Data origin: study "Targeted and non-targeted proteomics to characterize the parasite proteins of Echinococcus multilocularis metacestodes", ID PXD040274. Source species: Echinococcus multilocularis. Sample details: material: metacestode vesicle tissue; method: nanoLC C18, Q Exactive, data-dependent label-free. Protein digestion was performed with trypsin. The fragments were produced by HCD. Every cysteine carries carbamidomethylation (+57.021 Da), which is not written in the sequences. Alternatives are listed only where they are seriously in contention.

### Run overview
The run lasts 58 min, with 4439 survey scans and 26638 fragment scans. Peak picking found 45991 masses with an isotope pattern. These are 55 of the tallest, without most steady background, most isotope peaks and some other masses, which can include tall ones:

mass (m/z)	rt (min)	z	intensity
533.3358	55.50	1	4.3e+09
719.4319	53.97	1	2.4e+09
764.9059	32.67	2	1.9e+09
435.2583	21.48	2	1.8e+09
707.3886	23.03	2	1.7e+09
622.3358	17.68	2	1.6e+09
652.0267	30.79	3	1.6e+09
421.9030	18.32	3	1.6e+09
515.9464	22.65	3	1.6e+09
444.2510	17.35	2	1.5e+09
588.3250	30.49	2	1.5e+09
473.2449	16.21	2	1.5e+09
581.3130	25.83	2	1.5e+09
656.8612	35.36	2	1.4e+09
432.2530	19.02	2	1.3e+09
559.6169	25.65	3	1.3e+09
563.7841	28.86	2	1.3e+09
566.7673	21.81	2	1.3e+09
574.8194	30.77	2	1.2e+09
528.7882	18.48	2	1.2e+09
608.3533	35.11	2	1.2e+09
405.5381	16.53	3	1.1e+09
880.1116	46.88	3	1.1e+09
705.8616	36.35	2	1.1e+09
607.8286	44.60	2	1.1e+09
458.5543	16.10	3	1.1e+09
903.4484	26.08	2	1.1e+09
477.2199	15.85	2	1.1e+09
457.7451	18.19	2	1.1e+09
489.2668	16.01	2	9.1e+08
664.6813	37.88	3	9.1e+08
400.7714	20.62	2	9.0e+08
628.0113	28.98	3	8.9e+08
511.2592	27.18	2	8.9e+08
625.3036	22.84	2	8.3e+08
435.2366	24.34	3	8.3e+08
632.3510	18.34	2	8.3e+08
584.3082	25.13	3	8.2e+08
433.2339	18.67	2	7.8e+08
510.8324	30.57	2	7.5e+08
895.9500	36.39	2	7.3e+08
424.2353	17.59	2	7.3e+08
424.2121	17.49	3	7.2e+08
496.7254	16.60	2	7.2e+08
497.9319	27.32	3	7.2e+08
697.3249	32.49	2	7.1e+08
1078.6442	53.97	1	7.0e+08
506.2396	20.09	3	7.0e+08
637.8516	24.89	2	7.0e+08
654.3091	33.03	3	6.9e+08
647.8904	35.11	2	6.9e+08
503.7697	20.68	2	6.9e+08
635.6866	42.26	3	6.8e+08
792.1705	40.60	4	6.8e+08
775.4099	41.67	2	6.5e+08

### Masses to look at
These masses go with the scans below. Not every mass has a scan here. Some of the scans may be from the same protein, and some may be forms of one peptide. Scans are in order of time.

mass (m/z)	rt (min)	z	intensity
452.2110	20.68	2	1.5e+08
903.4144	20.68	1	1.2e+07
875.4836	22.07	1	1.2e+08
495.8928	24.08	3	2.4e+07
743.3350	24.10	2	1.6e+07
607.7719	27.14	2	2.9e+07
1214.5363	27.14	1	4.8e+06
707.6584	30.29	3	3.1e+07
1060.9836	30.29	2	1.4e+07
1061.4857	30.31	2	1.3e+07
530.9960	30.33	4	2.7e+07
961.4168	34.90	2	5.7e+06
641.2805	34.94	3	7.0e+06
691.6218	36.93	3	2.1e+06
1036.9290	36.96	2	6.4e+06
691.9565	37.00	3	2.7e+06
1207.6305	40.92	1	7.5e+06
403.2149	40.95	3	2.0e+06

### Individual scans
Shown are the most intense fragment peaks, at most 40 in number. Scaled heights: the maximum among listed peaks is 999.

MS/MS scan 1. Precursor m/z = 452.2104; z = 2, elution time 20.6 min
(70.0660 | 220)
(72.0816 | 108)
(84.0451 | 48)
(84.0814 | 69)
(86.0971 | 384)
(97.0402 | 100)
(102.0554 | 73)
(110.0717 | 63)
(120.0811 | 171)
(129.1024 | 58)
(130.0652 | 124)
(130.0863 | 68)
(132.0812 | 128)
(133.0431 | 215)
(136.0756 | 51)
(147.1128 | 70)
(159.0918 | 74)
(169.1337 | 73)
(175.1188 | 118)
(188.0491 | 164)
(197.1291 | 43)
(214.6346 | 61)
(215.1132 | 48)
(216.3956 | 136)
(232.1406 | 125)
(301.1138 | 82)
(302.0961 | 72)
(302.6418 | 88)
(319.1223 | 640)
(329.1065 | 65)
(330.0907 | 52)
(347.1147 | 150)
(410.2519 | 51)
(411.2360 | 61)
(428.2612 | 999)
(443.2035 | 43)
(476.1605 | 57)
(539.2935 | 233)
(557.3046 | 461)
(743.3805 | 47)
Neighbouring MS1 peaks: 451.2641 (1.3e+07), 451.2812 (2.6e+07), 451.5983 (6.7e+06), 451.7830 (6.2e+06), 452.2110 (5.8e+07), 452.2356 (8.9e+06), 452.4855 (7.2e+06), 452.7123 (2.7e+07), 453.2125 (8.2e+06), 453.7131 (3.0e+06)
Annotation: 175.1188 (y1), 232.1406 (y2), 428.2612 (y4), 214.6346 (y4 2+), 557.3046 (y5), 743.3805 (y6), 347.1147 (b2), 476.1605 (b3), 215.1132 (y2-NH3), 410.2519 (y4-H2O), 411.2360 (y4-NH3), 539.2935 (y5-H2O), 329.1065 (b2-H2O), 133.0431 (a1), 319.1223 (a2), 443.2035 (precursor-H2O 2+), 169.1337 (PV-CO internal), 197.1291 (PV internal), 70.0660 (imm P), 72.0816 (imm V), 84.0451 (imm E-H2O), 102.0554 (imm E), 159.0918 (imm W)
Sequence: CWEPVGR [confident, 99%]
From: Actin modulator protein (EmuJ_000882500, A0A068Y8T5)

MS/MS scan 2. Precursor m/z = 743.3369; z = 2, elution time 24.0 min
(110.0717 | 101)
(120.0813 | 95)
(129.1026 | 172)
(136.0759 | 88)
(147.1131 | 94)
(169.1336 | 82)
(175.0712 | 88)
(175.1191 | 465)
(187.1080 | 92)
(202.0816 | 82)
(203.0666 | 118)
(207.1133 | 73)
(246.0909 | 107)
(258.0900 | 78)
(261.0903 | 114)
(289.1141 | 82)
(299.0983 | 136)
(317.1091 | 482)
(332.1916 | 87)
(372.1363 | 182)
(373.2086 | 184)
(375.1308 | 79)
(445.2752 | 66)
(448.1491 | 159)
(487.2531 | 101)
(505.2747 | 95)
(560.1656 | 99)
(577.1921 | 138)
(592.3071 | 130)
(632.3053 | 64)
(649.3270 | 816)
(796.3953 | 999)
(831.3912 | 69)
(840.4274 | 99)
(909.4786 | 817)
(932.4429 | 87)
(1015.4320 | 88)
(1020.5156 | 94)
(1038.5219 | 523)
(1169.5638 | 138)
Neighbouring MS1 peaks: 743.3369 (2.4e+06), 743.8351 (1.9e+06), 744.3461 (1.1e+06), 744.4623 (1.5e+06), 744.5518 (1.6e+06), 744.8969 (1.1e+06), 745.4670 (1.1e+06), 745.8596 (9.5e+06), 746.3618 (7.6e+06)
Annotation: 175.1191 (y1), 505.2747 (y4), 592.3071 (y5), 649.3270 (y6), 796.3953 (y7), 909.4786 (y8), 1038.5219 (y9), 1169.5638 (y10), 203.0666 (b2), 317.1091 (b3), 448.1491 (b4), 577.1921 (b5), 632.3053 (y6-NH3), 1020.5156 (y9-H2O), 299.0983 (b3-H2O), 560.1656 (b5-NH3), 175.0712 (a2), 289.1141 (a3), 202.0816 (SN internal), 246.0909 (NM internal), 261.0903 (ME internal), 375.1308 (NME internal), 120.0813 (imm F)
Sequence: DSNMELFGSSKDR [confident, 99%]
From: Actin modulator protein (EmuJ_000882500, A0A068Y8T5)

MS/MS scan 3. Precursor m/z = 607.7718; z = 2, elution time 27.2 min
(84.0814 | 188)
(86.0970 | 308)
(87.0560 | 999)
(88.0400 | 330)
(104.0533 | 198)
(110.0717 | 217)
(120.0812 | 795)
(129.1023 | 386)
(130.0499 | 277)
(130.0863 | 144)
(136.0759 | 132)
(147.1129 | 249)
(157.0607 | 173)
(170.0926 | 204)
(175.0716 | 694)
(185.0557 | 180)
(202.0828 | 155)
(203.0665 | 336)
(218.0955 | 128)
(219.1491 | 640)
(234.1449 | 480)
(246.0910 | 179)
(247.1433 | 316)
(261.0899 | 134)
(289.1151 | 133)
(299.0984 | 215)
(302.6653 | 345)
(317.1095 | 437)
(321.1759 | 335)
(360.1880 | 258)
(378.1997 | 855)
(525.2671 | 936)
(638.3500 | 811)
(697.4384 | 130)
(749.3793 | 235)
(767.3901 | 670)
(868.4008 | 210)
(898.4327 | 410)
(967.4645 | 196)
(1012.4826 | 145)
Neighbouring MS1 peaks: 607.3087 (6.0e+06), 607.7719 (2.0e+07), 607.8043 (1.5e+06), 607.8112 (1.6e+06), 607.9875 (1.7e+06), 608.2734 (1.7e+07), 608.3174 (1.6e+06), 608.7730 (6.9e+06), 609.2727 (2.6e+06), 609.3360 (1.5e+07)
Relative to scan 2, the neutral mass is about 271.13 Da lighter. Recurring here: scan 2's b2 and b3. Shifted by that mass: scan 2's y4 to 234.1449 (y2 here), y5 to 321.1759 (y3 here), y6 to 378.1997 (y4 here), y7 to 525.2671 (y5 here), y8 to 638.3500 (y6 here).
Annotation: 147.1129 (y1), 234.1449 (y2), 321.1759 (y3), 378.1997 (y4), 525.2671 (y5), 638.3500 (y6), 767.3901 (y7), 898.4327 (y8), 1012.4826 (y9), 203.0665 (b2), 317.1095 (b3), 129.1023 (y1-H2O), 130.0863 (y1-NH3), 360.1880 (y4-H2O), 749.3793 (y7-H2O), 185.0557 (b2-H2O), 299.0984 (b3-H2O), 88.0400 (a1), 175.0716 (a2), 289.1151 (a3), 202.0828 (SN internal), 218.0955 (NM-CO internal), 246.0910 (NM internal), 261.0899 (ME internal), 84.0814 (imm K-NH3), 86.0970 (imm L/I), 87.0560 (imm N), 104.0533 (imm M), 120.0812 (imm F)
Sequence: DSNMELFGSSK [confident, 99%]
From: Actin modulator protein (EmuJ_000882500, A0A068Y8T5)

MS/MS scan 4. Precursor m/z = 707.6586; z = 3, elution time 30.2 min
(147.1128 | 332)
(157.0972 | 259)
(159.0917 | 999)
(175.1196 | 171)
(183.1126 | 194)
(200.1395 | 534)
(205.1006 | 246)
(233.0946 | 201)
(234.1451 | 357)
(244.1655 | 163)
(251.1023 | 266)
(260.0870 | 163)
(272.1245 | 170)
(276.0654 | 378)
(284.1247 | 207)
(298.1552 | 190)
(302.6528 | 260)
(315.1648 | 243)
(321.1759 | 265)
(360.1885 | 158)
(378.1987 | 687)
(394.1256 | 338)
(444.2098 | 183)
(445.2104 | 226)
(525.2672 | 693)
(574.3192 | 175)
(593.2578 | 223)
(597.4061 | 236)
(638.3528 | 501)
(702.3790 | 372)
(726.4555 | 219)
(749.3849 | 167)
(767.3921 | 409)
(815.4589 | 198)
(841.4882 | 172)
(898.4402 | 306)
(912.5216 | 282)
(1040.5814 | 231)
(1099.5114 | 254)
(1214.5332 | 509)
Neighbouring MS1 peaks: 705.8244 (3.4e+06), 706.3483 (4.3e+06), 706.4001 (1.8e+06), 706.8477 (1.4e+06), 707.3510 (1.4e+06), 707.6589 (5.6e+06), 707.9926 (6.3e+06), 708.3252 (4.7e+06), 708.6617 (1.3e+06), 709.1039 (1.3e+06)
Against scan 3, this peptide measures about 906.42 Da heavier. Recurring here: that scan's y1, y2, y3, y4, y5, y6, y7 and y8.
Annotation: 147.1128 (y1), 234.1451 (y2), 321.1759 (y3), 378.1987 (y4), 525.2672 (y5), 638.3528 (y6), 767.3921 (y7), 898.4402 (y8), 1099.5114 (y10), 1214.5332 (y11), 200.1395 (b2), 315.1648 (b3), 593.2578 (b5), 360.1885 (y4-H2O), 749.3849 (y7-H2O), 183.1126 (b2-NH3), 445.2104 (b7-H2O 2+), 394.1256 (DYD internal), 159.0917 (imm W)
Sequence: AKDYDWKDSNMELFGSSK [confident, 99%]
From: Actin modulator protein (EmuJ_000882500, A0A068Y8T5)

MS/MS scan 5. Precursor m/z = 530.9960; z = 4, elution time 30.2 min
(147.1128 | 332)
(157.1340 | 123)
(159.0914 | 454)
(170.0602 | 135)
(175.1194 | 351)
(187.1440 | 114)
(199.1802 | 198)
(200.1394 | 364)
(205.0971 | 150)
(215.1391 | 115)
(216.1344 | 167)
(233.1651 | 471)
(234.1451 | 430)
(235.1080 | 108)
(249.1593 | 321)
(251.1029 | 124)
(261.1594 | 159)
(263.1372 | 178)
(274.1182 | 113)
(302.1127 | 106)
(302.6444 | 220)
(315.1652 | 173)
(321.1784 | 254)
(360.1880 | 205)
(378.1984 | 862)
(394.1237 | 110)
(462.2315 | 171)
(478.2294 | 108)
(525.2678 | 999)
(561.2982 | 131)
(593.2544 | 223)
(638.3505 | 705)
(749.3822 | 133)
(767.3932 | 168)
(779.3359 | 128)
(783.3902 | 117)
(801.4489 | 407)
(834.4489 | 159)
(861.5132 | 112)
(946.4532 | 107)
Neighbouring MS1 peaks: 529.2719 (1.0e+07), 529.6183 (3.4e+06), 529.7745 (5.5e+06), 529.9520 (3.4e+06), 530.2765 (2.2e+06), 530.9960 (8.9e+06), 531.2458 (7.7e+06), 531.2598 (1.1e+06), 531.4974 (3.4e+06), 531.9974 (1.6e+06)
The same neutral mass as scan 4, in a different charge state and at about the same time. Recurring here: that scan's b5, y1, y2, y3, y4, y5, y6 and y7.
Annotation: 147.1128 (y1), 234.1451 (y2), 321.1784 (y3), 378.1984 (y4), 525.2678 (y5), 263.1372 (y5 2+), 638.3505 (y6), 767.3932 (y7), 200.1394 (b2), 315.1652 (b3), 478.2294 (b4), 593.2544 (b5), 779.3359 (b6), 216.1344 (y2-H2O), 360.1880 (y4-H2O), 749.3822 (y7-H2O), 205.0971 (FG internal), 233.1651 (LF-CO internal), 261.1594 (LF internal), 274.1182 (DW-CO internal), 302.1127 (DW internal), 394.1237 (DYD internal), 159.0914 (imm W)
Sequence: AKDYDWKDSNMELFGSSK [confident, 99%]
From: Actin modulator protein (EmuJ_000882500, A0A068Y8T5)

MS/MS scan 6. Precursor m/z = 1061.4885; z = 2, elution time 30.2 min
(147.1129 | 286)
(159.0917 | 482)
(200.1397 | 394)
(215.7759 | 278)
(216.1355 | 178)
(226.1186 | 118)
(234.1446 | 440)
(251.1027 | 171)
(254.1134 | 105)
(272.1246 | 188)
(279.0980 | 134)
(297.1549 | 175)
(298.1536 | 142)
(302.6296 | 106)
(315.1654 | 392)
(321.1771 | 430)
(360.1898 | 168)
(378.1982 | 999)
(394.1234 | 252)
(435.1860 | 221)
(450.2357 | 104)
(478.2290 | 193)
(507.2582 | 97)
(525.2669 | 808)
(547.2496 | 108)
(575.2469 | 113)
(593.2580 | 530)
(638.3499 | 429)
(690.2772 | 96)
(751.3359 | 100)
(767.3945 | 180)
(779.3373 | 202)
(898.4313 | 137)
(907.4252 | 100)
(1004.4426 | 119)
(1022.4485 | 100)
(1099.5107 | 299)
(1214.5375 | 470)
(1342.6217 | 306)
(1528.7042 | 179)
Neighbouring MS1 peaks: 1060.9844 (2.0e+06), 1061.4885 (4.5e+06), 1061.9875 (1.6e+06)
Annotation: 147.1129 (y1), 234.1446 (y2), 321.1771 (y3), 378.1982 (y4), 525.2669 (y5), 638.3499 (y6), 767.3945 (y7), 898.4313 (y8), 1099.5107 (y10), 1214.5375 (y11), 1342.6217 (y12), 1528.7042 (y13), 200.1397 (b2), 315.1654 (b3), 478.2290 (b4), 593.2580 (b5), 779.3373 (b6), 907.4252 (b7), 1022.4485 (b8), 216.1355 (y2-H2O), 360.1898 (y4-H2O), 507.2582 (y5-H2O), 297.1549 (b3-H2O), 575.2469 (b5-H2O), 1004.4426 (b8-H2O), 450.2357 (a4), 751.3359 (a6), 251.1027 (DY-CO internal), 279.0980 (DY internal), 394.1234 (DYD internal), 159.0917 (imm W)
Sequence: AKDYDWKDSNMELFGSSK via the M+1 peak [confident, 99%]
From: Actin modulator protein (EmuJ_000882500, A0A068Y8T5)

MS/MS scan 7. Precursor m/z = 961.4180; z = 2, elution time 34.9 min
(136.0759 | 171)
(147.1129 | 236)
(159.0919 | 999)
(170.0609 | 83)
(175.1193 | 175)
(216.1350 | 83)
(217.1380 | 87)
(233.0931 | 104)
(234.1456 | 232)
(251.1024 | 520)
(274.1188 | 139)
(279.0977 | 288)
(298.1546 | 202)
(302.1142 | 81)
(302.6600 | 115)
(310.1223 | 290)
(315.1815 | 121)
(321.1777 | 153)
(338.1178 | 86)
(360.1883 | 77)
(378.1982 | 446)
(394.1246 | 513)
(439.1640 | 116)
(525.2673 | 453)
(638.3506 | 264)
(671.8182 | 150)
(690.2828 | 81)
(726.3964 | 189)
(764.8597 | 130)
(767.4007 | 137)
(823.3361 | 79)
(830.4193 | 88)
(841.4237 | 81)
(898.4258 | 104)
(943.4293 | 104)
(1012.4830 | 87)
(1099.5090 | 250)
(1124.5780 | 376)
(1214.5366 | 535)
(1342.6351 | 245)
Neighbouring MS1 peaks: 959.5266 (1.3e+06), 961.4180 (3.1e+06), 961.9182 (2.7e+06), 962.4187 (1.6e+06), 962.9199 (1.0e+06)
Compared with scan 4, this peptide measures about 199.13 Da lighter. Shared peaks include that scan's y3, y4, y5, y6, y7, y8, y10 and y11. Shifted by that mass: scan 4's b5 to 394.1246 (b3 here).
Annotation: 147.1129 (y1), 234.1456 (y2), 321.1777 (y3), 378.1982 (y4), 525.2673 (y5), 638.3506 (y6), 767.4007 (y7), 898.4258 (y8), 1012.4830 (y9), 1099.5090 (y10), 1214.5366 (y11), 1342.6351 (y12), 671.8182 (y12 2+), 764.8597 (y13 2+), 279.0977 (b2), 394.1246 (b3), 216.1350 (y2-H2O), 360.1883 (y4-H2O), 690.2828 (b5-H2O), 251.1024 (a2), 274.1188 (DW-CO internal), 302.1142 (DW internal), 315.1815 (WK internal), 136.0759 (imm Y), 159.0919 (imm W)
Sequence: DYDWKDSNMELFGSSK [confident, 99%]
From: Actin modulator protein (EmuJ_000882500, A0A068Y8T5)

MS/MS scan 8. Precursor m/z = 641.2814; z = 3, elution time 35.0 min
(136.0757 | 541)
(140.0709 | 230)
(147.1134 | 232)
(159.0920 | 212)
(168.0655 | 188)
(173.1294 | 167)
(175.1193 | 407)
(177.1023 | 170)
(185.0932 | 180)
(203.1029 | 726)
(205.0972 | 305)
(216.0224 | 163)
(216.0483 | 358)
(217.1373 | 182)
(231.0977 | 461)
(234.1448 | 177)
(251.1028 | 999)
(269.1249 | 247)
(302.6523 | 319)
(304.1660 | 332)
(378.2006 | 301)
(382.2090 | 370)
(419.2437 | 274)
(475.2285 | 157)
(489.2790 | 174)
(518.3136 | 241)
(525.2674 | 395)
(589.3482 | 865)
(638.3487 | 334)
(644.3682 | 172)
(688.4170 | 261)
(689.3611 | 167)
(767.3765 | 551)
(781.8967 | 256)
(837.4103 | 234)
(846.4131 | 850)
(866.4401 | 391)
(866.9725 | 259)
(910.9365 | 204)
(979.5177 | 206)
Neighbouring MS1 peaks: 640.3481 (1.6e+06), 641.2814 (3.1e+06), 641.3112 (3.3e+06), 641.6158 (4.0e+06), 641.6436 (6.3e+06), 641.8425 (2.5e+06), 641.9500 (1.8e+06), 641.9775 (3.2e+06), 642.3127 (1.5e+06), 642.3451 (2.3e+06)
The same neutral mass as scan 7, in a different charge state and at about the same time. Recurring here: that scan's y1, y2, y4, y5 and y6.
Annotation: 147.1134 (y1), 234.1448 (y2), 378.2006 (y4), 525.2674 (y5), 638.3487 (y6), 251.1028 (a2), 136.0757 (imm Y), 159.0920 (imm W)
Sequence: DYDWKDSNMELFGSSK [fairly confident, 90%]
From: Actin modulator protein (EmuJ_000882500, A0A068Y8T5)
Further peaks fit a co-eluting peptide: TEECDRLSNEVAVLMR (3+, m/z 641.31): 175.1193 (y1), 231.0977 (b2), 419.2437 (y3), 518.3136 (y4), 589.3482 (y5), 688.4170 (y6)

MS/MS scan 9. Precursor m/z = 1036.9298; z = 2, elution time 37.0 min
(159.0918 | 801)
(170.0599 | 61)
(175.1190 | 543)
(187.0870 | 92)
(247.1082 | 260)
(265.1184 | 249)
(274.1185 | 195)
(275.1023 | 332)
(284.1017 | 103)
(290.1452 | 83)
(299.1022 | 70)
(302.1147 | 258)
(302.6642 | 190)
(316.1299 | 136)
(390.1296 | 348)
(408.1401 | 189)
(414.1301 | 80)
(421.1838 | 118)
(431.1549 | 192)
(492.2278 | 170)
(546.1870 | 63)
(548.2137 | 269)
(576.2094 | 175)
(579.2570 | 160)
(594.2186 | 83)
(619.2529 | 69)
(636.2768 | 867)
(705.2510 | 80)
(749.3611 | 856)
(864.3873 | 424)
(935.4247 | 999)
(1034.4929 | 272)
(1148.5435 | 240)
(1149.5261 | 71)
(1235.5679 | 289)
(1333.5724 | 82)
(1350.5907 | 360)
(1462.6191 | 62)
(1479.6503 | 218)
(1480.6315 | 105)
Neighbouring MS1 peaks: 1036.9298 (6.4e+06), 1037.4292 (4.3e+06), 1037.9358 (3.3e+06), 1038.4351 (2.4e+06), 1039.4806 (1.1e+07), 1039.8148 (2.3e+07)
Annotation: 175.1190 (y1), 290.1452 (y2), 421.1838 (y3), 492.2278 (y4), 579.2570 (y5), 636.2768 (y6), 749.3611 (y7), 864.3873 (y8), 935.4247 (y9), 1034.4929 (y10), 1148.5435 (y11), 1235.5679 (y12), 1350.5907 (y13), 1479.6503 (y14), 408.1401 (b3), 594.2186 (b4), 619.2529 (y6-NH3), 1333.5724 (y13-NH3), 1462.6191 (y14-NH3), 275.1023 (b2-H2O), 390.1296 (b3-H2O), 576.2094 (b4-H2O), 705.2510 (b5-H2O), 265.1184 (a2), 274.1185 (DW-CO internal), 302.1147 (DW internal), 316.1299 (WE internal), 431.1549 (DWE internal), 546.1870 (DWED internal), 159.0918 (imm W)
Sequence: EYDWEDSNVADIGSAMDR [confident, 99%]
From: Actin modulator protein (EmuJ_000882500, A0A068Y8T5)

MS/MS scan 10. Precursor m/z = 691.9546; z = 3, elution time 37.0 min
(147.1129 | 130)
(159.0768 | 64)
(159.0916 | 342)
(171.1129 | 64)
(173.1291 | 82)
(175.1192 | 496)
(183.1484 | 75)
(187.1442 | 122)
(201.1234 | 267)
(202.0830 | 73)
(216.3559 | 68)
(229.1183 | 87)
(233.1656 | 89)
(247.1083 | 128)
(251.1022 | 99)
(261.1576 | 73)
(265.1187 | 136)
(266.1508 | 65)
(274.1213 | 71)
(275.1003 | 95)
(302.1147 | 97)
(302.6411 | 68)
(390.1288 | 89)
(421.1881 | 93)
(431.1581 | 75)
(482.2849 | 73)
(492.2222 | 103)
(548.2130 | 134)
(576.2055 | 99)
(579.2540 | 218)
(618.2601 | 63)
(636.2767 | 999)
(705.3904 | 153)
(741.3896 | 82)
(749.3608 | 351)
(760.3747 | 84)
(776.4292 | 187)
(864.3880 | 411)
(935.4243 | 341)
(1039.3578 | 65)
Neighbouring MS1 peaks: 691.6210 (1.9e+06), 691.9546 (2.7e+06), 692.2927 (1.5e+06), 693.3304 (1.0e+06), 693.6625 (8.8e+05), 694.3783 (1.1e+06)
Annotation: 175.1192 (y1), 421.1881 (y3), 492.2222 (y4), 579.2540 (y5), 636.2767 (y6), 749.3608 (y7), 864.3880 (y8), 935.4243 (y9), 1039.3578 (b8), 618.2601 (y6-H2O), 275.1003 (b2-H2O), 390.1288 (b3-H2O), 576.2055 (b4-H2O), 265.1187 (a2), 159.0768 (SA internal), 171.1129 (VA internal), 201.1234 (DI-CO internal), 202.0830 (SN internal), 229.1183 (DI internal), 302.1147 (DW internal), 431.1581 (DWE internal), 159.0916 (imm W)
Sequence: EYDWEDSNVADIGSAMDR via the M+1 peak [confident, 98%]
From: Actin modulator protein (EmuJ_000882500, A0A068Y8T5)

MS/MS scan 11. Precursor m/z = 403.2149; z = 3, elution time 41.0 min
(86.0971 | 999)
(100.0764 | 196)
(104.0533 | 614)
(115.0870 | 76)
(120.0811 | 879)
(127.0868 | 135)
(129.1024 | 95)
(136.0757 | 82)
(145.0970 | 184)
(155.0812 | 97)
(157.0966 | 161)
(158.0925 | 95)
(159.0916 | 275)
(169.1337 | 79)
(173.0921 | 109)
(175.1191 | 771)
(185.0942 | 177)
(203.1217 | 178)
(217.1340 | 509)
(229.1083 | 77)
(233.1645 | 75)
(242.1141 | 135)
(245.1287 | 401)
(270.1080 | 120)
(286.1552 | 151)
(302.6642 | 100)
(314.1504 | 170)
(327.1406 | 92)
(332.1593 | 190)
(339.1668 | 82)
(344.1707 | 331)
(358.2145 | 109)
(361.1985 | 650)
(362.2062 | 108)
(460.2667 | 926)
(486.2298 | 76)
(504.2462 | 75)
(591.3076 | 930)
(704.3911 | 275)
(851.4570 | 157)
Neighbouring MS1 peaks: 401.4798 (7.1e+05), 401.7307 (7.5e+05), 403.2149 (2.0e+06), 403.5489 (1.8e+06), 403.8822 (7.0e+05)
Annotation: 175.1191 (y1), 361.1985 (y2), 460.2667 (y3), 591.3076 (y4), 704.3911 (y5), 851.4570 (y6), 173.0921 (b2), 504.2462 (b5), 158.0925 (y1-NH3), 344.1707 (y2-NH3), 155.0812 (b2-H2O), 242.1141 (b3-H2O), 339.1668 (b4-H2O), 486.2298 (b5-H2O), 145.0970 (a2), 157.0966 (SP-CO internal), 185.0942 (SP internal), 217.1340 (PF-CO internal), 245.1287 (PF internal), 286.1552 (VW internal), 314.1504 (SPF-H2O internal), 332.1593 (SPF internal), 358.2145 (PFL internal), 86.0971 (imm L/I), 104.0533 (imm M), 120.0811 (imm F), 159.0916 (imm W)
Sequence: ATSPFLMVWR [confident, 99%]
From: Actin modulator protein (EmuJ_000882500, A0A068Y8T5)

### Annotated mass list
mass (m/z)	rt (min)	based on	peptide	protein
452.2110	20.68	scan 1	CWEPVGR	Actin modulator protein (A0A068Y8T5)
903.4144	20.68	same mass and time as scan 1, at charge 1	CWEPVGR	Actin modulator protein (A0A068Y8T5)
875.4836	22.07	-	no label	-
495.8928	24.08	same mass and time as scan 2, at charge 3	DSNMELFGSSKDR	Actin modulator protein (A0A068Y8T5)
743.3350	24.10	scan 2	DSNMELFGSSKDR	Actin modulator protein (A0A068Y8T5)
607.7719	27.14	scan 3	DSNMELFGSSK	Actin modulator protein (A0A068Y8T5)
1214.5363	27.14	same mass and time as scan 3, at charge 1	DSNMELFGSSK	Actin modulator protein (A0A068Y8T5)
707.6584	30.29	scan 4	AKDYDWKDSNMELFGSSK	Actin modulator protein (A0A068Y8T5)
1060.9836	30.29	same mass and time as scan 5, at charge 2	AKDYDWKDSNMELFGSSK	Actin modulator protein (A0A068Y8T5)
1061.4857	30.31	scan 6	AKDYDWKDSNMELFGSSK via the M+1 peak	Actin modulator protein (A0A068Y8T5)
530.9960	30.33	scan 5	AKDYDWKDSNMELFGSSK	Actin modulator protein (A0A068Y8T5)
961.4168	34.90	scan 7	DYDWKDSNMELFGSSK	Actin modulator protein (A0A068Y8T5)
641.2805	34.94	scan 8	DYDWKDSNMELFGSSK	Actin modulator protein (A0A068Y8T5)
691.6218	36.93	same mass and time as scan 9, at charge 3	EYDWEDSNVADIGSAMDR	Actin modulator protein (A0A068Y8T5)
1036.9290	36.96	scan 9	EYDWEDSNVADIGSAMDR	Actin modulator protein (A0A068Y8T5)
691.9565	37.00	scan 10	EYDWEDSNVADIGSAMDR via the M+1 peak	Actin modulator protein (A0A068Y8T5)
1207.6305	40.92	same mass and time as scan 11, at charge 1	ATSPFLMVWR	Actin modulator protein (A0A068Y8T5)
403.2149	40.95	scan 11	ATSPFLMVWR	Actin modulator protein (A0A068Y8T5)

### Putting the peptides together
- Scans 1, 2, 3, 4, 5, 6, 7, 8, 9, 10 and 11: 7 peptides of Actin modulator protein (EmuJ_000882500, A0A068Y8T5). These scans cover residues 9-26, 49-68 and 80-96 of its 408 residues.